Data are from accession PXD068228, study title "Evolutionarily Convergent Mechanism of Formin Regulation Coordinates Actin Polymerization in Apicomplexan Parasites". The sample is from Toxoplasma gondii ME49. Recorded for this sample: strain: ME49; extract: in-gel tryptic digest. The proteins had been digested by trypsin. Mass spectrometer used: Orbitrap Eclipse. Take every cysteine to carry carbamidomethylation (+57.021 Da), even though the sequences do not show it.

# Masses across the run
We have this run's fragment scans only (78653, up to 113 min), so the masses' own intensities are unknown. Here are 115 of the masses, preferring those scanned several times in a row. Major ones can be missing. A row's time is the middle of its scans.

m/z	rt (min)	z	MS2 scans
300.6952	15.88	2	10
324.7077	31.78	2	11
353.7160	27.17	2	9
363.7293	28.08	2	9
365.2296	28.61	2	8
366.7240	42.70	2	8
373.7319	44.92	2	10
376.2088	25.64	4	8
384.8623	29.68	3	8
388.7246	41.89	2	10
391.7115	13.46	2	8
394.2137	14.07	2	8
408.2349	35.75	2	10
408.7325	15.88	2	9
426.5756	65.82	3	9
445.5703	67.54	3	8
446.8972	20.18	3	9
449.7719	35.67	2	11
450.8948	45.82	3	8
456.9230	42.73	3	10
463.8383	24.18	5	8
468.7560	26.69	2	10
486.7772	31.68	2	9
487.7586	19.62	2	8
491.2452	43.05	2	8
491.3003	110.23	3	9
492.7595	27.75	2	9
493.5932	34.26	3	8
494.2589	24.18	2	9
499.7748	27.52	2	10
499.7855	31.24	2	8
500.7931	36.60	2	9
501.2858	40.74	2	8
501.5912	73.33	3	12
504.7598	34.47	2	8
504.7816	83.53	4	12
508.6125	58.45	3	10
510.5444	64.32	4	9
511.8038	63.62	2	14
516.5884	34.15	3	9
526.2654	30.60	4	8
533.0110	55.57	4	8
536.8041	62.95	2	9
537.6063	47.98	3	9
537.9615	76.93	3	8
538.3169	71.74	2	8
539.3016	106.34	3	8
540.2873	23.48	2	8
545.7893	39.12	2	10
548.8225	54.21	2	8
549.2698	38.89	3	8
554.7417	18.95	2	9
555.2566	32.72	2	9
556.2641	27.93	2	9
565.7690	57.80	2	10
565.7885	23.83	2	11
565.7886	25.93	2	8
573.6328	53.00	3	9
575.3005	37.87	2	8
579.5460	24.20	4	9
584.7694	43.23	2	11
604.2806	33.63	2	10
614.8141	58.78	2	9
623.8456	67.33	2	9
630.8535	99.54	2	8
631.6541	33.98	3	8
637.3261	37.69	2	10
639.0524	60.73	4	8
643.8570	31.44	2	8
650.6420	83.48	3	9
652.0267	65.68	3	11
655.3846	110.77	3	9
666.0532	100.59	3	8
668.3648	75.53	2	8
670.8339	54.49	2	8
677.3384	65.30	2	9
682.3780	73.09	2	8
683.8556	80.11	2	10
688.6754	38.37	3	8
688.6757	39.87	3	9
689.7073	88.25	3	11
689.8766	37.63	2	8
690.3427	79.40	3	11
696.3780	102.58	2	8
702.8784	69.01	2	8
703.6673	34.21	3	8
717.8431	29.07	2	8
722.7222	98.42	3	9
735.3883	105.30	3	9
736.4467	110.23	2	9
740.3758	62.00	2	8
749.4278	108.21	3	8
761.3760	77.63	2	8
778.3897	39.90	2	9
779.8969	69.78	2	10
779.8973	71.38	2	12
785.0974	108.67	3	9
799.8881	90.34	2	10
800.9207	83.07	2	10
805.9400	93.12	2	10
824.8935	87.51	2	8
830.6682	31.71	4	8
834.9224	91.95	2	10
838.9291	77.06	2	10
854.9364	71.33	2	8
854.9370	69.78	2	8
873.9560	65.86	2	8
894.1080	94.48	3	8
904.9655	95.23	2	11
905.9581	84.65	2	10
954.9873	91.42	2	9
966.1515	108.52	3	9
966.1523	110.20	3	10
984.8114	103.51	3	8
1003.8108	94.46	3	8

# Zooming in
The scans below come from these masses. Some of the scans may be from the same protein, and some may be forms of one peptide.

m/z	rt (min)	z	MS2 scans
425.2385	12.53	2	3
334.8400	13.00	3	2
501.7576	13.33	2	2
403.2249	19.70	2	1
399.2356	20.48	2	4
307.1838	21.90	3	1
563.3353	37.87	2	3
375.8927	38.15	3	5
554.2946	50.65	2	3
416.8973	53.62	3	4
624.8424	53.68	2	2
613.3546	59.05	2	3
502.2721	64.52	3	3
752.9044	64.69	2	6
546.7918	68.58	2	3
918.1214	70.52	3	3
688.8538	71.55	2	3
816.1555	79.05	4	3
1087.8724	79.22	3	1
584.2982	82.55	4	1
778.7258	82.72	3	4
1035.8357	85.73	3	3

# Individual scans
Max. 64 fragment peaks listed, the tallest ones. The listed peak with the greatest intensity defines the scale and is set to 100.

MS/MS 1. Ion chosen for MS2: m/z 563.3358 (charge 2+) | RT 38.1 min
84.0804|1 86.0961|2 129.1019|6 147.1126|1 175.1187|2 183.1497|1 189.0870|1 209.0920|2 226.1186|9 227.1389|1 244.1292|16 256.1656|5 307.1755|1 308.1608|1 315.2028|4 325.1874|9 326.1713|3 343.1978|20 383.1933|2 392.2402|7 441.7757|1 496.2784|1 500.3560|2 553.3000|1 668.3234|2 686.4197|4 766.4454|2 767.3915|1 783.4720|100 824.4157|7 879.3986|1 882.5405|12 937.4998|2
Assigned peaks:
m/z 84.0804: K-NH3 immonium
m/z 86.0961: L/I immonium
m/z 175.1187: y1
m/z 226.1186: b2-H2O
m/z 244.1292: b2
m/z 315.2028: y5^2
m/z 325.1874: b3-H2O
m/z 326.1713: b3-NH3
m/z 343.1978: b3
m/z 383.1933: internal VPGE
m/z 392.2402: y7^2
m/z 441.7757: y8^2
m/z 496.2784: internal PGEVI
m/z 500.3560: y4
m/z 686.4197: y6
m/z 766.4454: y7-NH3
m/z 783.4720: y7
m/z 882.5405: y8
Ranked matches: {"DKVPGEVIIR": "99%"}
From: a variant or close relative of Rhoptry protein 4 (ROP4, Q5Y808)

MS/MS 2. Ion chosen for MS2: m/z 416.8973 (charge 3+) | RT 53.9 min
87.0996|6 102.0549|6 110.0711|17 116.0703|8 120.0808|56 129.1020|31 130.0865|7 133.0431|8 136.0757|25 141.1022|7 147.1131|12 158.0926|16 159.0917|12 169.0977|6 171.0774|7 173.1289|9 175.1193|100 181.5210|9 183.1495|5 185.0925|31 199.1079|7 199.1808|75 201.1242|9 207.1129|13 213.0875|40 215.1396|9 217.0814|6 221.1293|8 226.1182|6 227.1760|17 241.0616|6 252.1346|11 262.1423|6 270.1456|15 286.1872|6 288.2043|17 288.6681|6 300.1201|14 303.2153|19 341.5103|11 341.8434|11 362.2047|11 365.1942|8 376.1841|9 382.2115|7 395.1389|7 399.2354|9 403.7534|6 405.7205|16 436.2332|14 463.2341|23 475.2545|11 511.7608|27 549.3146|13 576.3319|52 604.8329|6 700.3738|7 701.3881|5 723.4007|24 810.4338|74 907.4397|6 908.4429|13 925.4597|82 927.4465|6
Assigned peaks:
m/z 120.0808: F immonium
m/z 133.0431: C(cam) immonium
m/z 158.0926: y1-NH3
m/z 175.1193: y1
m/z 185.0925: internal PD-CO
m/z 199.1808: a2
m/z 213.0875: internal PD
m/z 227.1760: b2
m/z 286.1872: y2-NH3
m/z 288.6681: y4^2
m/z 300.1201: internal PDS
m/z 303.2153: y2
m/z 341.5103: y8^3
m/z 341.8434: y8^3 13C
m/z 362.2047: y5^2
m/z 395.1389: internal SFC
m/z 405.7205: y6^2
m/z 463.2341: y7^2
m/z 511.7608: y8^2
m/z 576.3319: y4
m/z 723.4007: y5
m/z 810.4338: y6
m/z 908.4429: y7-NH3
m/z 925.4597: y7
Ranked matches: {"ILPDSFCLKR": "99%"}
From: a variant or close relative of Rhoptry protein 4 (ROP4, Q5Y808)

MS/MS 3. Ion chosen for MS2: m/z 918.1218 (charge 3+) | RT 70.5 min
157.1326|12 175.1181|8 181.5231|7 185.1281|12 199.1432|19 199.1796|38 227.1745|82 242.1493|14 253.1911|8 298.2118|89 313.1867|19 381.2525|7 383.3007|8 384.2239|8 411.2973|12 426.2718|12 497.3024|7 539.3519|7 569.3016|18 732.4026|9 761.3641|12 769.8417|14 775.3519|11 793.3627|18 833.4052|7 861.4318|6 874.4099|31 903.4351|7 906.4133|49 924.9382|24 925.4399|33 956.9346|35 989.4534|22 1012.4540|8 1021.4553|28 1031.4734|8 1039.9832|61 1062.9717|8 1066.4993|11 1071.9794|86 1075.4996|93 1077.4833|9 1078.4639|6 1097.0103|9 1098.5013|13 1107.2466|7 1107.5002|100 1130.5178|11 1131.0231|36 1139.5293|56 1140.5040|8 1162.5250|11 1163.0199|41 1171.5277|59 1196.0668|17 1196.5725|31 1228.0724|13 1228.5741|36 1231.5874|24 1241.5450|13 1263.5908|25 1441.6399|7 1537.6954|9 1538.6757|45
Assigned peaks:
m/z 157.1326: internal LA-CO
m/z 175.1181: y1
m/z 185.1281: internal LA
m/z 199.1796: a2
m/z 227.1745: b2
m/z 242.1493: internal LQ
m/z 298.2118: b3
m/z 313.1867: internal ALQ
m/z 383.3007: a4
m/z 384.2239: internal ALQA
m/z 411.2973: b4
m/z 426.2718: internal LALQ
m/z 539.3519: b5
m/z 732.4026: y7
m/z 761.3641: y13-CH4SO^2
m/z 793.3627: y13^2
m/z 861.4318: y8
m/z 874.4099: y15-CH4SO^2
m/z 906.4133: y15^2
m/z 924.9382: y16-CH4SO^2
m/z 925.4399: y16-CH4SO^2 13C
m/z 956.9346: y16^2
m/z 989.4534: y17-CH4SO^2
m/z 1012.4540: y17-H2O^2
m/z 1021.4553: y17^2
m/z 1039.9832: y18-CH4SO^2
m/z 1062.9717: y18-H2O^2
m/z 1066.4993: b18-NH3^2
m/z 1071.9794: y18^2
m/z 1075.4996: y19-CH4SO^2
m/z 1098.5013: y19-H2O^2
m/z 1107.5002: y19^2
m/z 1139.5293: y20-CH4SO^2
m/z 1162.5250: y20-H2O^2
m/z 1163.0199: y20-NH3^2
m/z 1171.5277: y20^2
m/z 1196.0668: y21-CH4SO^2
m/z 1196.5725: y21-CH4SO^2 13C
m/z 1228.0724: y21^2
m/z 1228.5741: y21^2 13C
m/z 1231.5874: y22-CH4SO^2
m/z 1263.5908: y22^2
Ranked matches: {"LLALQATETPEYREM[Oxidation]EEQLSAASR": "99%"}
From: a variant or close relative of Rhoptry protein 4 (ROP4, Q5Y808)

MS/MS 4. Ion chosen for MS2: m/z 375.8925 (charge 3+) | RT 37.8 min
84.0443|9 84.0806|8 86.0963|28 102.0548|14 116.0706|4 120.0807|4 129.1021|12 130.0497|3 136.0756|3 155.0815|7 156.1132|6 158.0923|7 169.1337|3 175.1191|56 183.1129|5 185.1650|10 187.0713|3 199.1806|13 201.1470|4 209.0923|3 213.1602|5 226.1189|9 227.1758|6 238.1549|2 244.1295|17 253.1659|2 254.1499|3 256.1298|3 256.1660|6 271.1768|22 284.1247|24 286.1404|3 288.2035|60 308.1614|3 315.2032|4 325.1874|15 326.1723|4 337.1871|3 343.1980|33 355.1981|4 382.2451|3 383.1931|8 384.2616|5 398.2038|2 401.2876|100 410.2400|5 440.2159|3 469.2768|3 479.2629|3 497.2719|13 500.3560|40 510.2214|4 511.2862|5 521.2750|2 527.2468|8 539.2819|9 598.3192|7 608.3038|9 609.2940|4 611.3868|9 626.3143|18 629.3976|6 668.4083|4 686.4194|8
Same neutral mass as scan 1, in a different charge state and at about the same time. The peaks in common include scan 1's b2, b3, y1, y4, y5^2 and y6.
Assigned peaks:
m/z 84.0443: E-H2O immonium
m/z 84.0806: K-NH3 immonium
m/z 86.0963: L/I immonium
m/z 102.0548: E immonium
m/z 155.0815: internal PG
m/z 158.0923: y1-NH3
m/z 175.1191: y1
m/z 185.1650: internal VI-CO
m/z 187.0713: internal GE
m/z 199.1806: internal II-CO
m/z 201.1470: y3^2
m/z 213.1602: internal VI
m/z 226.1189: b2-H2O
m/z 227.1758: internal II
m/z 244.1295: b2
m/z 254.1499: internal VPG
m/z 271.1768: y2-NH3
m/z 284.1247: internal PGE
m/z 286.1404: internal GEV
m/z 288.2035: y2
m/z 315.2032: y5^2
m/z 325.1874: b3-H2O
m/z 326.1723: b3-NH3
m/z 343.1980: b3
m/z 382.2451: internal KVPG
m/z 383.1931: internal VPGE
m/z 384.2616: y3-NH3
m/z 401.2876: y3
m/z 469.2768: a5
m/z 479.2629: b5-H2O
m/z 497.2719: b5
m/z 500.3560: y4
m/z 598.3192: a6
m/z 608.3038: b6-H2O
m/z 609.2940: b6-NH3
m/z 611.3868: y5-H2O
m/z 626.3143: b6
m/z 629.3976: y5
m/z 668.4083: y6-H2O
m/z 686.4194: y6
Ranked matches: {"DKVPGEVIIR": "99%"}
From: a variant or close relative of Rhoptry protein 4 (ROP4, Q5Y808)

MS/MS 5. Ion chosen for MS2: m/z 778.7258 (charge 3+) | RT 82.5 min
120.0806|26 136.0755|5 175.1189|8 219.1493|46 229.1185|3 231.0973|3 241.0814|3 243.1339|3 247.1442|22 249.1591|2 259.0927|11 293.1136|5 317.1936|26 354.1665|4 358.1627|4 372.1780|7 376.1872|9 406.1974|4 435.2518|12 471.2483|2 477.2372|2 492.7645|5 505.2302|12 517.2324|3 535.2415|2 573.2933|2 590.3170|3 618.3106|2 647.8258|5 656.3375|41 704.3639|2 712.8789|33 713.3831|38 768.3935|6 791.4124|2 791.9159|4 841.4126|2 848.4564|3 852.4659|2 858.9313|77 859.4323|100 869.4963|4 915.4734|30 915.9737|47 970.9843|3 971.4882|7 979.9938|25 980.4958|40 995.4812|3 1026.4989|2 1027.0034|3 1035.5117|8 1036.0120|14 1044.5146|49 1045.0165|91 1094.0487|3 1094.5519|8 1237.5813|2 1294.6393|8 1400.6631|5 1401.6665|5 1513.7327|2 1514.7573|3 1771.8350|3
Assigned peaks:
m/z 120.0806: F immonium
m/z 136.0755: Y immonium
m/z 175.1189: y1
m/z 219.1493: a2
m/z 229.1185: internal VE
m/z 231.0973: internal TE
m/z 241.0814: internal EE-H2O
m/z 243.1339: internal EL
m/z 247.1442: b2
m/z 259.0927: internal EE
m/z 293.1136: internal YE
m/z 317.1936: y3
m/z 354.1665: internal EEL-H2O
m/z 358.1627: internal VEE
m/z 372.1780: internal EEL
m/z 376.1872: b3
m/z 406.1974: internal ELY
m/z 435.2518: y8^2
m/z 471.2483: internal VEEL
m/z 477.2372: a4
m/z 492.7645: y9^2
m/z 505.2302: b4
m/z 535.2415: internal EELY
m/z 590.3170: a5
m/z 618.3106: b5
m/z 647.8258: y12-NH3^2
m/z 656.3375: y12^2
m/z 704.3639: y13-NH3^2
m/z 712.8789: y13^2
m/z 713.3831: y13^2 13C
m/z 768.3935: y14-H2O^2
m/z 852.4659: y8-NH3
m/z 858.9313: y15^2
m/z 859.4323: y15^2 13C
m/z 869.4963: y8
m/z 915.4734: y16^2
m/z 915.9737: y16^2 13C
m/z 970.9843: y17-H2O^2
m/z 971.4882: y17-NH3^2
m/z 979.9938: y17^2
m/z 980.4958: y17^2 13C
m/z 1035.5117: y18-H2O^2
m/z 1036.0120: b18-H2O^2
m/z 1044.5146: y18^2
m/z 1045.0165: b18^2
m/z 1094.0487: y19^2
m/z 1094.5519: y19^2 13C
m/z 1294.6393: y12-NH3
Ranked matches: {"FVEELYELPTEDRPLADAAR": "99%"}
From: a variant or close relative of Rhoptry protein 4 (ROP4, Q5Y808)

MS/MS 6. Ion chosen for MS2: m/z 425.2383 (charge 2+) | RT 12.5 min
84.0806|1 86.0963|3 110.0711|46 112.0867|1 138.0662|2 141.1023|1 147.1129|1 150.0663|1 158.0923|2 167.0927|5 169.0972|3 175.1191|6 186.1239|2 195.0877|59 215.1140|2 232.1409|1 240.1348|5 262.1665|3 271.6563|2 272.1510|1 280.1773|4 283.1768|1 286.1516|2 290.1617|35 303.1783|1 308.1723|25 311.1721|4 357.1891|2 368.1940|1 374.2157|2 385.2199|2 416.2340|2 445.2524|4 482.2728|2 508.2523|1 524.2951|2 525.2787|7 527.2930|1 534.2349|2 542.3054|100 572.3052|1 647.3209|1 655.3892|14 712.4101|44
Assigned peaks:
m/z 86.0963: L/I immonium
m/z 110.0711: H immonium
m/z 112.0867: R-NH3 immonium
m/z 141.1023: internal PA-CO
m/z 158.0923: y1-NH3
m/z 167.0927: a2
m/z 169.0972: internal PA
m/z 175.1191: y1
m/z 195.0877: b2
m/z 215.1140: y2-NH3
m/z 232.1409: y2
m/z 240.1348: internal PAA
m/z 271.6563: y6^2
m/z 280.1773: a3
m/z 286.1516: y3-NH3
m/z 290.1617: b3-H2O
m/z 303.1783: y3
m/z 308.1723: b3
m/z 311.1721: internal PAAA
m/z 357.1891: y4-NH3
m/z 368.1940: internal PAAAG
m/z 374.2157: y4
m/z 416.2340: p-H2O^2
m/z 445.2524: y5
m/z 525.2787: y6-NH3
m/z 542.3054: y6
m/z 655.3892: y7
m/z 712.4101: y8
Ranked matches: {"HGIPAAAGR": "99%"}
From: a variant or close relative of Rhoptry protein 4 (ROP4, Q5Y808)

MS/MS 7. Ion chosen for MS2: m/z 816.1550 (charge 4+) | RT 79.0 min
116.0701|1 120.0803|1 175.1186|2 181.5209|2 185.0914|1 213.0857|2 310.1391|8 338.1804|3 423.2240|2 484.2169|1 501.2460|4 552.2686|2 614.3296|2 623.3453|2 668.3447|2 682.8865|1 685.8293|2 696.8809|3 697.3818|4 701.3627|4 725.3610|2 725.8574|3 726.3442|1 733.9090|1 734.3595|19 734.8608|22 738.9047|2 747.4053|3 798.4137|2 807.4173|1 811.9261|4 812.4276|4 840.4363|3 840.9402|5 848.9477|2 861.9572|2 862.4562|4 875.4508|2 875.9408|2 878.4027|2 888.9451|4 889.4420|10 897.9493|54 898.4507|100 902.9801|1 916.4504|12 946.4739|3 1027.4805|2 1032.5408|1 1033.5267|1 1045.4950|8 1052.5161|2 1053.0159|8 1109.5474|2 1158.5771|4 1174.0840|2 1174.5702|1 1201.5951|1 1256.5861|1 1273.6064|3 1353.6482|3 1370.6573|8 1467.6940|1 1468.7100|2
Assigned peaks:
m/z 120.0803: b2-NH3^2
m/z 175.1186: y1
m/z 185.0914: internal DP-CO
m/z 213.0857: internal DP
m/z 310.1391: internal DPP
m/z 338.1804: y2
m/z 423.2240: internal PPDL
m/z 484.2169: y3-NH3
m/z 501.2460: y3
m/z 552.2686: internal PPDLE
m/z 614.3296: y4
m/z 623.3453: b10^2
m/z 668.3447: b5
m/z 685.8293: y11^2
m/z 696.8809: b11^2
m/z 697.3818: b11^2 13C
m/z 701.3627: y5
m/z 725.3610: y12-H2O^2
m/z 725.8574: y12-H2O^2 13C
m/z 734.3595: y12^2
m/z 734.8608: y12^2 13C
m/z 747.4053: b12^2
m/z 811.9261: b13^2
m/z 812.4276: b13^2 13C
m/z 840.4363: b14^2
m/z 840.9402: b14^2 13C
m/z 888.9451: b15-H2O^2
m/z 889.4420: b15-NH3^2
m/z 897.9493: b15^2
m/z 898.4507: b15^2 13C
m/z 916.4504: y7
m/z 946.4739: b16^2
m/z 1027.4805: y8-H2O
m/z 1032.5408: b8-NH3
m/z 1045.4950: y8
m/z 1052.5161: b18^2
m/z 1158.5771: y9
m/z 1256.5861: y10-NH3
m/z 1273.6064: y10
m/z 1370.6573: y11
Ranked matches: {"RVWPERPQPVFTEGDPPDLETNSLYYR": "99%"}
From: a variant or close relative of Rhoptry protein 4 (ROP4, Q5Y808)

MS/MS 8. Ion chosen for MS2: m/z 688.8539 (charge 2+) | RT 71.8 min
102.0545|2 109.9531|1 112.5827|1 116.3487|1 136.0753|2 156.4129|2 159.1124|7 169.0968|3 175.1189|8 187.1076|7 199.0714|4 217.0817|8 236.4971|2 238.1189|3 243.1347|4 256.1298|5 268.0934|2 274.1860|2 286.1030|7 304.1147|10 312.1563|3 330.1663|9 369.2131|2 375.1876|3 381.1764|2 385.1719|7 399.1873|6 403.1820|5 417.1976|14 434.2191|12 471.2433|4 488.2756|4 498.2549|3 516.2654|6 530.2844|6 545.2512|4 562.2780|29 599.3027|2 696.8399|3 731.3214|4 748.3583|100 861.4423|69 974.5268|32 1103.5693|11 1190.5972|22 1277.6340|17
Assigned peaks:
m/z 102.0545: E immonium
m/z 159.1124: a2
m/z 169.0968: b2-H2O
m/z 175.1189: y1
m/z 187.1076: b2
m/z 199.0714: internal SE-H2O
m/z 217.0817: internal SE
m/z 243.1347: internal EL
m/z 256.1298: b3-H2O
m/z 274.1860: y2
m/z 286.1030: internal SSE-H2O
m/z 304.1147: internal SSE
m/z 312.1563: internal SEL-H2O
m/z 330.1663: internal SEL
m/z 375.1876: a4
m/z 385.1719: b4-H2O
m/z 403.1820: b4
m/z 417.1976: internal SSEL
m/z 434.2191: y3
m/z 488.2756: a5
m/z 498.2549: b5-H2O
m/z 516.2654: b5
m/z 545.2512: y4-NH3
m/z 562.2780: y4
m/z 748.3583: y5
m/z 861.4423: y6
m/z 974.5268: y7
m/z 1103.5693: y8
m/z 1190.5972: y9
m/z 1277.6340: y10
Ranked matches: {"VSSELLWQCVR": "99%"}
From: Ribosomal protein RPL28 (RPL28, S8F371)

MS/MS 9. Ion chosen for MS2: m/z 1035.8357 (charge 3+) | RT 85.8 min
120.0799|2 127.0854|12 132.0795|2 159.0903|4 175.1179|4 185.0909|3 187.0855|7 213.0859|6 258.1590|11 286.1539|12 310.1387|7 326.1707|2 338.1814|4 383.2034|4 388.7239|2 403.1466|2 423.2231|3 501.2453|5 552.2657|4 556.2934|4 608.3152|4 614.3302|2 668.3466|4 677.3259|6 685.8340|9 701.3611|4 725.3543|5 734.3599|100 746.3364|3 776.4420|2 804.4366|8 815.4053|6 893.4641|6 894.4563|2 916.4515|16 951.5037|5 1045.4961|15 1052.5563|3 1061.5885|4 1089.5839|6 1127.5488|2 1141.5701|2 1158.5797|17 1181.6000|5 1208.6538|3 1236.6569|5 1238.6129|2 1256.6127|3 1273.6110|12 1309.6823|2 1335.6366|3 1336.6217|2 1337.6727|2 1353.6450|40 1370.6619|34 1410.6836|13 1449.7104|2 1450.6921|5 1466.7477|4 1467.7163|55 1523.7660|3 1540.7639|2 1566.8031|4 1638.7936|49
Compared with scan 7, this peptide measures about 156.11 Da lighter. Shared peaks include that scan's y5, y7, y8, y9, y10, y11, y11^2 and y12^2.
Assigned peaks:
m/z 120.0799: F immonium
m/z 159.0903: W immonium
m/z 175.1179: y1
m/z 185.0909: internal DP-CO
m/z 213.0859: internal DP
m/z 258.1590: a2
m/z 286.1539: b2
m/z 310.1387: internal DPP
m/z 326.1707: b5-NH3^2
m/z 338.1814: y2
m/z 383.2034: b3
m/z 403.1466: internal TEGD
m/z 423.2231: internal PPDL
m/z 501.2453: y3
m/z 552.2657: internal PPDLE
m/z 608.3152: internal PERPQ
m/z 614.3302: y4
m/z 668.3466: b5
m/z 677.3259: y11-NH3^2
m/z 685.8340: y11^2
m/z 701.3611: y5
m/z 725.3543: b12-NH3^2
m/z 734.3599: y12^2
m/z 815.4053: y6
m/z 893.4641: b7
m/z 916.4515: y7
m/z 1045.4961: y8
m/z 1061.5885: a9
m/z 1089.5839: b9
m/z 1158.5797: y9
m/z 1208.6538: a10
m/z 1236.6569: b10
m/z 1273.6110: y10
m/z 1353.6450: y11-NH3
m/z 1370.6619: y11
m/z 1410.6836: y24^2
m/z 1449.7104: b12-NH3
m/z 1450.6921: y12-NH3
m/z 1466.7477: b12
m/z 1467.7163: y12
m/z 1523.7660: b13
m/z 1638.7936: b14
Ranked matches: {"VWPERPQPVFTEGDPPDLETNSLYYR": "99%"}
From: a variant or close relative of Rhoptry protein 4 (ROP4, Q5Y808)

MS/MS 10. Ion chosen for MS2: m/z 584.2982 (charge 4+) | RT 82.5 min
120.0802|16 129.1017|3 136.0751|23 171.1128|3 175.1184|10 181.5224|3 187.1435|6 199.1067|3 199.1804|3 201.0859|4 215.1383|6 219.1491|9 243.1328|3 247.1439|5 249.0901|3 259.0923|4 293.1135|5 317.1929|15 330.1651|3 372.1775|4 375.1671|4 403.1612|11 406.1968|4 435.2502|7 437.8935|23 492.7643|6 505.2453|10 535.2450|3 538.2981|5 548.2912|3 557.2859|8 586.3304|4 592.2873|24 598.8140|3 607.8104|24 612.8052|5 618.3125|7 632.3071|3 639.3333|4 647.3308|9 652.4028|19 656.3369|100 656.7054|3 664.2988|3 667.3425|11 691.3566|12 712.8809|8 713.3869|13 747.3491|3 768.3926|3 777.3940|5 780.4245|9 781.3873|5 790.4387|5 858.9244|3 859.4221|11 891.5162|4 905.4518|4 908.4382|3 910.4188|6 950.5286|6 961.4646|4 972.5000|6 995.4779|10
The same neutral mass as scan 5, at another charge and at about the same time. Recurring here: scan 5's b5, y1, y3, y8^2, y9^2, y12^2, y13^2 and y15^2.
Assigned peaks:
m/z 120.0802: F immonium
m/z 136.0751: Y immonium
m/z 171.1128: internal PT-CO
m/z 175.1184: y1
m/z 199.1067: internal PT
m/z 215.1383: internal EL-CO
m/z 219.1491: a2
m/z 243.1328: internal EL
m/z 247.1439: b2
m/z 259.0923: internal EE
m/z 293.1135: internal YE
m/z 317.1929: y3
m/z 372.1775: internal EEL
m/z 406.1968: internal ELY
m/z 435.2502: y8^2
m/z 437.8935: y12^3
m/z 492.7643: y9^2
m/z 557.2859: y10^2
m/z 607.8104: y11^2
m/z 618.3125: b5
m/z 647.3308: y12-H2O^2
m/z 656.3369: y12^2
m/z 712.8809: y13^2
m/z 713.3869: y7
m/z 768.3926: y14-H2O^2
m/z 777.3940: y14^2
m/z 858.9244: y15^2
m/z 910.4188: b7
Ranked matches: {"FVEELYELPTEDRPLADAAR": "99%"}
From: a variant or close relative of Rhoptry protein 4 (ROP4, Q5Y808)

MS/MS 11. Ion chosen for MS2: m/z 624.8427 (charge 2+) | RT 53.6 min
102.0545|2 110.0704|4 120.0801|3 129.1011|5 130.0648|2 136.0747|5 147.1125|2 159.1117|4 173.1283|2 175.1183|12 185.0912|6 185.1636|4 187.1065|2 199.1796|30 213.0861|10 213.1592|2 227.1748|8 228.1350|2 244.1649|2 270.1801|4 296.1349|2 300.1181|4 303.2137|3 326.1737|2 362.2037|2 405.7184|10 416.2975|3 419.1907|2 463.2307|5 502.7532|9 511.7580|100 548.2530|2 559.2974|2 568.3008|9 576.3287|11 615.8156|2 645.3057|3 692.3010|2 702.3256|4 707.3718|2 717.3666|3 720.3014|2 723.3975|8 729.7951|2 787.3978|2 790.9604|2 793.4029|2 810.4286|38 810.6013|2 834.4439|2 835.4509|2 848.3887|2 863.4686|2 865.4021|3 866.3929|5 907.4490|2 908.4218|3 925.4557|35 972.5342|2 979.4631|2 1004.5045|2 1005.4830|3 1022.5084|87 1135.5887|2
The same neutral mass as scan 2, at another charge and at about the same time. Shared peaks include that scan's y4, y5, y5^2, y6, y6^2, y7, y7^2 and y8^2.
Assigned peaks:
m/z 120.0801: F immonium
m/z 175.1183: y1
m/z 185.0912: internal PD-CO
m/z 199.1796: a2
m/z 213.0861: internal PD
m/z 227.1748: b2
m/z 300.1181: internal PDS
m/z 303.2137: y2
m/z 326.1737: internal LPD
m/z 362.2037: y5^2
m/z 405.7184: y6^2
m/z 416.2975: y3
m/z 463.2307: y7^2
m/z 502.7532: y8-H2O^2
m/z 511.7580: y8^2
m/z 559.2974: y4-NH3
m/z 568.3008: y9^2
m/z 576.3287: y4
m/z 720.3014: internal PDSFCL
m/z 723.3975: y5
m/z 793.4029: y6-NH3
m/z 810.4286: y6
m/z 907.4490: y7-H2O
m/z 908.4218: y7-NH3
m/z 925.4557: y7
m/z 1004.5045: y8-H2O
m/z 1005.4830: y8-NH3
m/z 1022.5084: y8
m/z 1135.5887: y9
Ranked matches: {"ILPDSFCLKR": "99%"}
From: a variant or close relative of Rhoptry protein 4 (ROP4, Q5Y808)

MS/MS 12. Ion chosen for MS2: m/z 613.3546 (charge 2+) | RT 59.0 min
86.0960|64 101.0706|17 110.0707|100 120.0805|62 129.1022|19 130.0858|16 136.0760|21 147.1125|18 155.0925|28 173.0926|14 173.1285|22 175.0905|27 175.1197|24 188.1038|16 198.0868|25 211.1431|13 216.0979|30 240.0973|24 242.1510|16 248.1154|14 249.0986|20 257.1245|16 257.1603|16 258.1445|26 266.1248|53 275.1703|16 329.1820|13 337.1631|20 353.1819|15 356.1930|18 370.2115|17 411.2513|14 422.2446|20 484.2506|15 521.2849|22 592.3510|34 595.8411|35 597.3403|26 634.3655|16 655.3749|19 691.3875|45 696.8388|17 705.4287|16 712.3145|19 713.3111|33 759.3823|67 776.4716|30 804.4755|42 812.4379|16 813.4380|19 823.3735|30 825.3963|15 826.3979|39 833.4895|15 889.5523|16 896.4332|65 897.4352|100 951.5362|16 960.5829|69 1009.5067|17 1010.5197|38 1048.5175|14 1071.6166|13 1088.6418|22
Assigned peaks:
m/z 86.0960: L/I immonium
m/z 101.0706: Q immonium
m/z 110.0707: H immonium
m/z 120.0805: F immonium
m/z 129.1022: y1-H2O
m/z 130.0858: y1-NH3
m/z 147.1125: y1
m/z 242.1510: internal AIG
m/z 248.1154: b2-H2O
m/z 249.0986: b2-NH3
m/z 257.1603: y2-H2O
m/z 258.1445: y2-NH3
m/z 266.1248: b2
m/z 275.1703: y2
m/z 337.1631: b3
m/z 422.2446: y3
m/z 521.2849: b5
m/z 592.3510: y5
m/z 634.3655: b6
m/z 691.3875: b7
m/z 705.4287: y6
m/z 776.4716: y7
m/z 804.4755: b8
m/z 889.5523: y8
m/z 951.5362: b9
m/z 960.5829: y9
m/z 1071.6166: y10-NH3
m/z 1088.6418: y10
Ranked matches: {"HQALAIGLFQK": "99%"}
From: a variant or close relative of Rhoptry protein 4 (ROP4, Q5Y808)

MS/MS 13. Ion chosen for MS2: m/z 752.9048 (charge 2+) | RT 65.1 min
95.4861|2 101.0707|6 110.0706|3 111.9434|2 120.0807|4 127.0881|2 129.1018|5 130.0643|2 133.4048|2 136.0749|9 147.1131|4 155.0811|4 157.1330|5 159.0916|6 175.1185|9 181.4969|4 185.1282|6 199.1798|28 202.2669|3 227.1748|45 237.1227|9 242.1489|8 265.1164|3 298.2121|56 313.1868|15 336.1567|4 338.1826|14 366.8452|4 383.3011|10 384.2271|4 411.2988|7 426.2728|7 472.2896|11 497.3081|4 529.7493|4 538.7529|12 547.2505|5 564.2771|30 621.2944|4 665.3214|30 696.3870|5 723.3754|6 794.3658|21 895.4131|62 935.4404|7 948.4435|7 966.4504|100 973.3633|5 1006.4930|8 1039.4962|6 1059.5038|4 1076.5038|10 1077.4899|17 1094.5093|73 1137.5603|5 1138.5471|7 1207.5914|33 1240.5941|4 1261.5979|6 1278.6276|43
Compared with scan 3, this peptide measures about 1247.55 Da lighter. Recurring here: scan 3's b2, b3, b4 and y1.
Assigned peaks:
m/z 101.0707: Q immonium
m/z 136.0749: Y immonium
m/z 157.1330: internal LA-CO
m/z 175.1185: y1
m/z 185.1282: internal LA
m/z 199.1798: a2
m/z 227.1748: b2
m/z 242.1489: internal LQ
m/z 298.2121: b3
m/z 313.1868: internal ALQ
m/z 338.1826: y2
m/z 383.3011: a4
m/z 411.2988: b4
m/z 426.2728: internal LALQ
m/z 538.7529: y9-H2O^2
m/z 547.2505: y4-NH3
m/z 564.2771: y4
m/z 665.3214: y5
m/z 794.3658: y6
m/z 895.4131: y7
m/z 948.4435: y8-H2O
m/z 966.4504: y8
m/z 1076.5038: y9-H2O
m/z 1077.4899: y9-NH3
m/z 1094.5093: y9
m/z 1207.5914: y10
m/z 1261.5979: y11-NH3
m/z 1278.6276: y11
Ranked matches: {"LLALQATETPEYR": "99%"}
From: a variant or close relative of Rhoptry protein 4 (ROP4, Q5Y808)

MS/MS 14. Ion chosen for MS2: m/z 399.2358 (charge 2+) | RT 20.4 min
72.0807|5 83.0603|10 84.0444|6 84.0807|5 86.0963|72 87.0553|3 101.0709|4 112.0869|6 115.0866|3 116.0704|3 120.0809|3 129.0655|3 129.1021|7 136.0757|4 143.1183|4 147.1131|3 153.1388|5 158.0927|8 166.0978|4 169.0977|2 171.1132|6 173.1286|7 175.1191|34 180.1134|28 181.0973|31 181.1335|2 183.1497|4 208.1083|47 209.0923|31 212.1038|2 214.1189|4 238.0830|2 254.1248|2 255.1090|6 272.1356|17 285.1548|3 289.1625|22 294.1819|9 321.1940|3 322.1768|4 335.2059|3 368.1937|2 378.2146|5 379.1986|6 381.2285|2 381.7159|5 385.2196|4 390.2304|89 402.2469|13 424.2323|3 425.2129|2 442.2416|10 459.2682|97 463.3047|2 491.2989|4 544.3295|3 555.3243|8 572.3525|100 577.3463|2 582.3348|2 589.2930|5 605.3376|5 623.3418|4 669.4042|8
Assigned peaks:
m/z 84.0444: Q-NH3 immonium
m/z 86.0963: L/I immonium
m/z 87.0553: N immonium
m/z 101.0709: a1
m/z 112.0869: R-NH3 immonium
m/z 143.1183: internal LG-CO
m/z 158.0927: y1-NH3
m/z 171.1132: internal LG
m/z 175.1191: y1
m/z 208.1083: b2-H2O
m/z 209.0923: b2-NH3
m/z 272.1356: y2-NH3
m/z 285.1548: internal GLN
m/z 289.1625: y2
m/z 321.1940: b3-H2O
m/z 322.1768: b3-NH3
m/z 335.2059: y6^2
m/z 378.2146: b4-H2O
m/z 379.1986: b4-NH3
m/z 385.2196: y3-NH3
m/z 390.2304: p-H2O^2
m/z 402.2469: y3
m/z 442.2416: y4-NH3
m/z 459.2682: y4
m/z 491.2989: b5-H2O
m/z 555.3243: y5-NH3
m/z 572.3525: y5
m/z 605.3376: b6-H2O
m/z 669.4042: y6
Ranked matches: {"QPLGLNR": "99%"}
From: Ribosomal protein RPL28 (RPL28, S8F371)

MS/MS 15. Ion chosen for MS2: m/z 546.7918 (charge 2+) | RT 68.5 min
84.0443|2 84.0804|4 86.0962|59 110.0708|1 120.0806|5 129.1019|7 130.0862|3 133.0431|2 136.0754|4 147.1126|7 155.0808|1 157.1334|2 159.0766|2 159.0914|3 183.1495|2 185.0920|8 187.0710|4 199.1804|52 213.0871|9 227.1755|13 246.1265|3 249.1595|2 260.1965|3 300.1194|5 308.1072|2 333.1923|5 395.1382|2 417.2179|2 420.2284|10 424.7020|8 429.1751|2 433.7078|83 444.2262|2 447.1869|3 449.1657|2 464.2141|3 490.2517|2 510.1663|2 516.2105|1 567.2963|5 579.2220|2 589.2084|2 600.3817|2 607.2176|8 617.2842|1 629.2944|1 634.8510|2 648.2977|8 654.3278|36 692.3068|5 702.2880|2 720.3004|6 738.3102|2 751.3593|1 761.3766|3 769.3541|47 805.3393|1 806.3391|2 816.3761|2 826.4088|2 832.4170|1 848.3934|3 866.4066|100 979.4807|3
Compared with scan 2, the neutral mass is about 156.10 Da lighter. Recurring here: scan 2's b2. Shifted by that mass: scan 2's y2 to 147.1126 (y1 here), y4 to 420.2284 (y3 here), y5 to 567.2963 (y4 here), y6 to 654.3278 (y5 here), y7 to 769.3541 (y6 here).
Assigned peaks:
m/z 84.0804: K-NH3 immonium
m/z 86.0962: L/I immonium
m/z 120.0806: F immonium
m/z 129.1019: y1-H2O
m/z 130.0862: y1-NH3
m/z 133.0431: C(cam) immonium
m/z 147.1126: y1
m/z 185.0920: internal PD-CO
m/z 199.1804: a2
m/z 213.0871: internal PD
m/z 227.1755: b2
m/z 260.1965: y2
m/z 300.1194: internal PDS
m/z 308.1072: internal FC
m/z 395.1382: internal SFC
m/z 420.2284: y3
m/z 424.7020: y7-H2O^2
m/z 433.7078: y7^2
m/z 447.1869: internal PDSF
m/z 490.2517: y8^2
m/z 510.1663: internal DSFC
m/z 567.2963: y4
m/z 607.2176: internal PDSFC
m/z 654.3278: y5
m/z 720.3004: internal PDSFCL
m/z 769.3541: y6
m/z 848.3934: y7-H2O
m/z 866.4066: y7
Ranked matches: {"ILPDSFCLK": "99%"}
From: a variant or close relative of Rhoptry protein 4 (ROP4, Q5Y808)

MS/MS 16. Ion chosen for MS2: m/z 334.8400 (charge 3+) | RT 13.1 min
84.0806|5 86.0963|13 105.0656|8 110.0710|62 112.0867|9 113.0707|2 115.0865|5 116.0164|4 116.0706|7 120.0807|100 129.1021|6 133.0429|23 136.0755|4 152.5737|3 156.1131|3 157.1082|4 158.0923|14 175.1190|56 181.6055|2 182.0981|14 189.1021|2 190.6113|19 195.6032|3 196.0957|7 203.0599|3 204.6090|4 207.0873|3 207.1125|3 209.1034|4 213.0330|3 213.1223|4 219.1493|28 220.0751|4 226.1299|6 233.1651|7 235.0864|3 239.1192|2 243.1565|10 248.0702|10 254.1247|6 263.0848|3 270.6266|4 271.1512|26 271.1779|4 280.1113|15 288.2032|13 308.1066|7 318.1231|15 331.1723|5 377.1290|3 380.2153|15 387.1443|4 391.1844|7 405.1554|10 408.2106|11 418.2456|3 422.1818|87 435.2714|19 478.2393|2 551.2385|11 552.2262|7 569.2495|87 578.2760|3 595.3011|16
Assigned peaks:
m/z 86.0963: L/I immonium
m/z 110.0710: H immonium
m/z 112.0867: R-NH3 immonium
m/z 120.0807: F immonium
m/z 133.0429: C(cam) immonium
m/z 157.1082: y1-H2O
m/z 158.0923: y1-NH3
m/z 175.1190: y1
m/z 195.6032: b3-H2O^2
m/z 196.0957: b3-NH3^2
m/z 204.6090: b3^2
m/z 243.1565: a2
m/z 254.1247: b2-NH3
m/z 271.1512: b2
m/z 271.1779: y2-NH3
m/z 280.1113: internal CF-CO
m/z 288.2032: y2
m/z 308.1066: internal CF
m/z 380.2153: a3
m/z 391.1844: b3-NH3
m/z 408.2106: b3
m/z 418.2456: y3-NH3
m/z 435.2714: y3
m/z 578.2760: y4-NH3
m/z 595.3011: y4
Ranked matches: {"RNHCFIR": "99%"}
From: Ribosomal protein RPL28 (RPL28, S8F371)

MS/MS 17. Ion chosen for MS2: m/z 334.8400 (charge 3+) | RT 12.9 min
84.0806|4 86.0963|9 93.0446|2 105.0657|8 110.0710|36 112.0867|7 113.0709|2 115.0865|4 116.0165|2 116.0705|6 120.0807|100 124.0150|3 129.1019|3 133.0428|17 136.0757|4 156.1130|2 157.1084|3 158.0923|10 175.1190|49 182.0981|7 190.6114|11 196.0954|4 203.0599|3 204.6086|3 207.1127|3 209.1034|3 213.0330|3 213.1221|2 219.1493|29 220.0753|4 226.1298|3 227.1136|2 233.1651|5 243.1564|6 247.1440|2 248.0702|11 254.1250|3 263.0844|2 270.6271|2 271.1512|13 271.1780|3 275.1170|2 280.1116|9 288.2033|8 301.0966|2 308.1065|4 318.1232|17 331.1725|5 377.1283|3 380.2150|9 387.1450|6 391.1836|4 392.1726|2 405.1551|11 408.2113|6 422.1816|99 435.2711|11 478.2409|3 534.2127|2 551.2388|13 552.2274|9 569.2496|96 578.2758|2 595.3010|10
The same precursor as scan 16 and at about the same time. The peaks in common include that scan's b2, b3, b3^2, y1, y2, y3 and y4.
Assigned peaks:
m/z 86.0963: L/I immonium
m/z 110.0710: H immonium
m/z 112.0867: R-NH3 immonium
m/z 120.0807: F immonium
m/z 133.0428: C(cam) immonium
m/z 157.1084: y1-H2O
m/z 158.0923: y1-NH3
m/z 175.1190: y1
m/z 196.0954: b3-NH3^2
m/z 204.6086: b3^2
m/z 243.1564: a2
m/z 254.1250: b2-NH3
m/z 271.1512: b2
m/z 271.1780: y2-NH3
m/z 288.2033: y2
m/z 380.2150: a3
m/z 391.1836: b3-NH3
m/z 408.2113: b3
m/z 435.2711: y3
m/z 578.2758: y4-NH3
m/z 595.3010: y4
Ranked matches: {"RNHCFIR": "99%"}
From: Ribosomal protein RPL28 (RPL28, S8F371)

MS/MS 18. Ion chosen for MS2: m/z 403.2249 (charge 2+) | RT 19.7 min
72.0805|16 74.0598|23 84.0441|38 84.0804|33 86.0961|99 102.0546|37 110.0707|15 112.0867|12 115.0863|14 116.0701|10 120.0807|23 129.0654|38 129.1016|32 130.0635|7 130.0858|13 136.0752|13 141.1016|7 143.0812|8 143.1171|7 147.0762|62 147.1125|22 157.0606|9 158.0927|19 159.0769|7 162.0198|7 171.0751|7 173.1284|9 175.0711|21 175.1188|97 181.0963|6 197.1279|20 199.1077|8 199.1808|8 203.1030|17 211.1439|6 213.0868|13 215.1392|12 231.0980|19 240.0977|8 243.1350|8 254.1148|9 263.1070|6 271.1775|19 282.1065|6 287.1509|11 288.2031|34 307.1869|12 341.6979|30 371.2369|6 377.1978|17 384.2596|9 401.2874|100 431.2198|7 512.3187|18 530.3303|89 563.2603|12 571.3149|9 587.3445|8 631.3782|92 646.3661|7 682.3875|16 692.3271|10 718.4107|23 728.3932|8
Assigned peaks:
m/z 74.0598: a1
m/z 84.0441: E-H2O immonium
m/z 86.0961: L/I immonium
m/z 102.0546: E immonium
m/z 112.0867: R-NH3 immonium
m/z 158.0927: y1-NH3
m/z 175.1188: y1
m/z 197.1279: b2-H2O
m/z 215.1392: b2
m/z 271.1775: y2-NH3
m/z 287.1509: y5-H2O^2
m/z 288.2031: y2
m/z 431.2198: b4
Ranked matches: {"TISESLR": "45%", "TLSESLR": "45%"}
From: Uncharacterized protein (TGME49_201820, S8F9G0)

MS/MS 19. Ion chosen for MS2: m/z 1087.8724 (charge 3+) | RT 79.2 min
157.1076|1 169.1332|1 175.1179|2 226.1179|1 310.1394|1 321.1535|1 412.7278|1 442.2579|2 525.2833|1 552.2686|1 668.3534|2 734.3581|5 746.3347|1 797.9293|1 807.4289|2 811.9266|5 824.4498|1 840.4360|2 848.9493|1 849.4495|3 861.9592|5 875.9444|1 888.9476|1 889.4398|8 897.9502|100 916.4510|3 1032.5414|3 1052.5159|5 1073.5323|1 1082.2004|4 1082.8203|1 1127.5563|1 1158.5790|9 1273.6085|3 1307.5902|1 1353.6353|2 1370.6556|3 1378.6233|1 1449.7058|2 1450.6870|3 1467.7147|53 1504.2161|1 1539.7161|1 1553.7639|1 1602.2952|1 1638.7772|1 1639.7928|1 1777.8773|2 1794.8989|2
Same neutral mass as scan 7, in a different charge state and at about the same time. The peaks in common include scan 7's b15^2, b18^2, y1, y7, y9, y10, y11 and y12^2.
Assigned peaks:
m/z 157.1076: y1-H2O
m/z 175.1179: y1
m/z 226.1179: internal PQ
m/z 310.1394: internal DPP
m/z 321.1535: y2-NH3
m/z 412.7278: b6^2
m/z 442.2579: b3
m/z 525.2833: b8^2
m/z 552.2686: internal PPDLE
m/z 668.3534: b5
m/z 734.3581: y12^2
m/z 807.4289: b6-NH3
m/z 811.9266: b13^2
m/z 824.4498: b6
m/z 840.4360: b14^2
m/z 888.9476: b15-H2O^2
m/z 889.4398: b15-NH3^2
m/z 897.9502: b15^2
m/z 916.4510: y7
m/z 1032.5414: b8-NH3
m/z 1052.5159: b18^2
m/z 1082.2004: p-NH3^3
m/z 1158.5790: y9
m/z 1273.6085: y10
m/z 1353.6353: y11-NH3
m/z 1370.6556: y11
m/z 1449.7058: y12-H2O
m/z 1450.6870: y12-NH3
m/z 1467.7147: y12
m/z 1777.8773: b15-NH3
m/z 1794.8989: b15
Ranked matches: {"RVWPERPQPVFTEGDPPDLETNSLYYR": "90%"}
From: a variant or close relative of Rhoptry protein 4 (ROP4, Q5Y808)

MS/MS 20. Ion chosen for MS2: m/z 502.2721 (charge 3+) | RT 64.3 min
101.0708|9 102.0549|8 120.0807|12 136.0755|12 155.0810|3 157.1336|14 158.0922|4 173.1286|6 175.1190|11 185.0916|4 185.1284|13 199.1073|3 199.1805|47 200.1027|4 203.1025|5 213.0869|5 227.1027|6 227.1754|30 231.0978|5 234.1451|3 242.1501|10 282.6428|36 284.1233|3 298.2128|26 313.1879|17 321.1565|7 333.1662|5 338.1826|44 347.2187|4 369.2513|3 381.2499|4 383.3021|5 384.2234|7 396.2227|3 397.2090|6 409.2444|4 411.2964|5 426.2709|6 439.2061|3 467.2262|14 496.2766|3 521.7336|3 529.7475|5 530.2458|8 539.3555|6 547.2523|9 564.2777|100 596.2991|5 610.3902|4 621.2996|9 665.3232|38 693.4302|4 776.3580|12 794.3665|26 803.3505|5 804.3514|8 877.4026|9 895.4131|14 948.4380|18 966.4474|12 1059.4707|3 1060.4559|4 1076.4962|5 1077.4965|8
Same neutral mass as scan 13, in a different charge state. The peaks in common include that scan's b4, y1, y2, y4, y5, y6, y7 and y8.
Assigned peaks:
m/z 101.0708: Q immonium
m/z 102.0549: E immonium
m/z 136.0755: Y immonium
m/z 157.1336: internal LA-CO
m/z 158.0922: y1-NH3
m/z 175.1190: y1
m/z 185.1284: internal LA
m/z 199.1073: internal TP
m/z 199.1805: a2
m/z 200.1027: internal QA
m/z 203.1025: internal TE-CO
m/z 213.0869: internal TE-H2O
m/z 227.1027: internal PE
m/z 227.1754: b2
m/z 231.0978: internal TE
m/z 242.1501: internal LQ
m/z 282.6428: y4^2
m/z 298.2128: b3
m/z 313.1879: internal ALQ
m/z 321.1565: y2-NH3
m/z 333.1662: y5^2
m/z 338.1826: y2
m/z 383.3021: a4
m/z 384.2234: internal ALQA
m/z 411.2964: b4
m/z 426.2709: internal LALQ
m/z 439.2061: y7-H2O^2
m/z 467.2262: y3
m/z 539.3555: b5
m/z 547.2523: y4-NH3
m/z 564.2777: y4
m/z 610.3902: b6
m/z 665.3232: y5
m/z 693.4302: b7-H2O
m/z 776.3580: y6-H2O
m/z 794.3665: y6
m/z 877.4026: y7-H2O
m/z 895.4131: y7
m/z 948.4380: y8-H2O
m/z 966.4474: y8
m/z 1076.4962: y9-H2O
Ranked matches: {"LLALQATETPEYR": "99%"}
From: a variant or close relative of Rhoptry protein 4 (ROP4, Q5Y808)

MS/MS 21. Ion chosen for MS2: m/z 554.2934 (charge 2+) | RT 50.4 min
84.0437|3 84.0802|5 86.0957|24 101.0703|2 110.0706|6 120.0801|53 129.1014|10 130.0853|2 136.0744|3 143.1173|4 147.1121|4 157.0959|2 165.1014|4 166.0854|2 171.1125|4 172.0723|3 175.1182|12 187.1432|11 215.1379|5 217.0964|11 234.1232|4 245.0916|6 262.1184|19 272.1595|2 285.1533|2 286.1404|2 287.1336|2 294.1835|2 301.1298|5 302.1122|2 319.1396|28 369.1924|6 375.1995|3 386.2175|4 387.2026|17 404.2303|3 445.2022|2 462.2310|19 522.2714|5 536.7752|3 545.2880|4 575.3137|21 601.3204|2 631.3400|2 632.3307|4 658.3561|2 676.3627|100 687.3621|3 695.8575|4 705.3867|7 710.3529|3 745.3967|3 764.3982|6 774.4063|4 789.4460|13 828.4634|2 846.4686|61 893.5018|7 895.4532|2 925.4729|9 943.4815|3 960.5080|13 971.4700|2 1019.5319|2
Assigned peaks:
m/z 84.0437: E-H2O immonium
m/z 86.0957: L/I immonium
m/z 120.0801: F immonium
m/z 143.1173: internal GI-CO
m/z 171.1125: internal GI
m/z 172.0723: internal NG
m/z 175.1182: y1
m/z 187.1432: internal IT-CO
m/z 215.1379: internal IT
m/z 234.1232: a2
m/z 245.0916: b2-NH3
m/z 262.1184: b2
m/z 272.1595: internal GIT
m/z 285.1533: internal NGI
m/z 287.1336: y2-NH3
m/z 301.1298: b3-H2O
m/z 302.1122: b3-NH3
m/z 319.1396: b3
m/z 375.1995: y3
m/z 386.2175: y7-H2O^2
m/z 445.2022: y4-NH3
m/z 462.2310: y4
m/z 545.2880: p-H2O^2
m/z 575.3137: y5
m/z 658.3561: y6-H2O
m/z 676.3627: y6
m/z 789.4460: y7
m/z 828.4634: y8-H2O
m/z 846.4686: y8
m/z 943.4815: y9-NH3
m/z 960.5080: y9
Ranked matches: {"FNGITLSAER": "99%"}
From: Ribosomal protein RPL28 (RPL28, S8F371)

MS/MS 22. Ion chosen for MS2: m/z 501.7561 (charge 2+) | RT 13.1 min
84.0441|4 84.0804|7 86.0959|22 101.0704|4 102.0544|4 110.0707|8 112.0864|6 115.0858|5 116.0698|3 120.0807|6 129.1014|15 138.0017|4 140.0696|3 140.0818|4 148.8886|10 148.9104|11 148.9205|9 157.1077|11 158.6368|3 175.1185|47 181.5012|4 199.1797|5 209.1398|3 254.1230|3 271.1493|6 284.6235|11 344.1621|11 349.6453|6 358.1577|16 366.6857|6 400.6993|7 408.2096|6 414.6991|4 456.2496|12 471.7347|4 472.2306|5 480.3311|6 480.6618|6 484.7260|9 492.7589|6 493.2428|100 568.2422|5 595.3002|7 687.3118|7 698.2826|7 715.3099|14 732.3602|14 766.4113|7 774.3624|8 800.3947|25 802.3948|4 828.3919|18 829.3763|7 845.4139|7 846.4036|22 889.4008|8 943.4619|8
Same neutral mass as scan 16, at another charge and at about the same time. Shared peaks include that scan's b2, b3, y1 and y4.
Assigned peaks:
m/z 86.0959: L/I immonium
m/z 110.0707: H immonium
m/z 112.0864: R-NH3 immonium
m/z 120.0807: F immonium
m/z 157.1077: y1-H2O
m/z 175.1185: y1
m/z 254.1230: b2-NH3
m/z 271.1493: b2
m/z 284.6235: b4^2
m/z 349.6453: b5-NH3^2
m/z 358.1577: b5^2
m/z 366.6857: y5^2
m/z 408.2096: b3
m/z 414.6991: b6^2
m/z 493.2428: p-NH3^2
m/z 568.2422: b4
m/z 595.3002: y4
m/z 687.3118: a5
m/z 698.2826: b5-NH3
m/z 715.3099: b5
m/z 732.3602: y5
m/z 800.3947: a6
m/z 828.3919: b6
m/z 829.3763: y6-NH3
m/z 846.4036: y6
Ranked matches: {"RNHCFIR": "99%"}
From: Ribosomal protein RPL28 (RPL28, S8F371)

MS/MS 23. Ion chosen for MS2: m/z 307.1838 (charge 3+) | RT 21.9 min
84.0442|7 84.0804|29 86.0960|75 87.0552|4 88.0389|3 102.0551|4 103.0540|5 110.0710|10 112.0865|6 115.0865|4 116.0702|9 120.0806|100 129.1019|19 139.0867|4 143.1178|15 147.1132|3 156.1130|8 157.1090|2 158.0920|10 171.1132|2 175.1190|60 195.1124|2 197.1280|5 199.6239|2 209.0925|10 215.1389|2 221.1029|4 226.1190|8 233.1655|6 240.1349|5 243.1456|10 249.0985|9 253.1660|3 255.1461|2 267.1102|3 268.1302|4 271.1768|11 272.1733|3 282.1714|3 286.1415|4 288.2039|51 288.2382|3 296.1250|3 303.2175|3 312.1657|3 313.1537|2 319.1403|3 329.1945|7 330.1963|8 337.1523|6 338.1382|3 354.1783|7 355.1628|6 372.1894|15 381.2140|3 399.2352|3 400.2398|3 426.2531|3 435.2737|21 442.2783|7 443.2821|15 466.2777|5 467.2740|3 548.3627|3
Assigned peaks: -
Ranked matches: unidentified

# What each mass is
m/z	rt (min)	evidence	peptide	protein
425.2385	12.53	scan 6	HGIPAAAGR	a variant or close relative of ROP4
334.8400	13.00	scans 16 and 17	RNHCFIR	RPL28
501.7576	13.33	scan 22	RNHCFIR	RPL28
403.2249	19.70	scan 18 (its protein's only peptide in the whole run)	TISESLR (I or L uncertain)	Uncharacterized protein (S8F9G0) (rests on one peptide)
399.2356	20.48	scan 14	QPLGLNR	RPL28
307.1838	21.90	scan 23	unknown	-
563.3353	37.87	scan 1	DKVPGEVIIR	a variant or close relative of ROP4
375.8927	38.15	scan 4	DKVPGEVIIR	a variant or close relative of ROP4
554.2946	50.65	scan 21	FNGITLSAER	RPL28
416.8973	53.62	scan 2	ILPDSFCLKR	a variant or close relative of ROP4
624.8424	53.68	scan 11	ILPDSFCLKR	a variant or close relative of ROP4
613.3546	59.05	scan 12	HQALAIGLFQK	a variant or close relative of ROP4
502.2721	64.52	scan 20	LLALQATETPEYR	a variant or close relative of ROP4
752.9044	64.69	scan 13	LLALQATETPEYR	a variant or close relative of ROP4
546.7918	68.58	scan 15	ILPDSFCLK	a variant or close relative of ROP4
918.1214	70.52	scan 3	LLALQATETPEYREM[Oxidation]EEQLSAASR	a variant or close relative of ROP4
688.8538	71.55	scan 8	VSSELLWQCVR	RPL28
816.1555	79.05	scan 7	RVWPERPQPVFTEGDPPDLETNSLYYR	a variant or close relative of ROP4
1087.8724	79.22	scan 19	RVWPERPQPVFTEGDPPDLETNSLYYR	a variant or close relative of ROP4
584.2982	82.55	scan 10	FVEELYELPTEDRPLADAAR	a variant or close relative of ROP4
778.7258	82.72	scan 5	FVEELYELPTEDRPLADAAR	a variant or close relative of ROP4
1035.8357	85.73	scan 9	VWPERPQPVFTEGDPPDLETNSLYYR	a variant or close relative of ROP4

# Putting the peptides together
- Scans 1, 2, 3, 4, 5, 6, 7, 9, 10, 11, 12, 13, 15, 19 and 20: 10 peptides of Rhoptry protein 4 (ROP4, Q5Y808) or of its close relatives.
- Scans 8, 14, 16, 17, 21 and 22: 4 peptides of Ribosomal protein RPL28 (RPL28, S8F371). These scans cover residues 2-19, 21-30 and 48-54 of its 129 residues.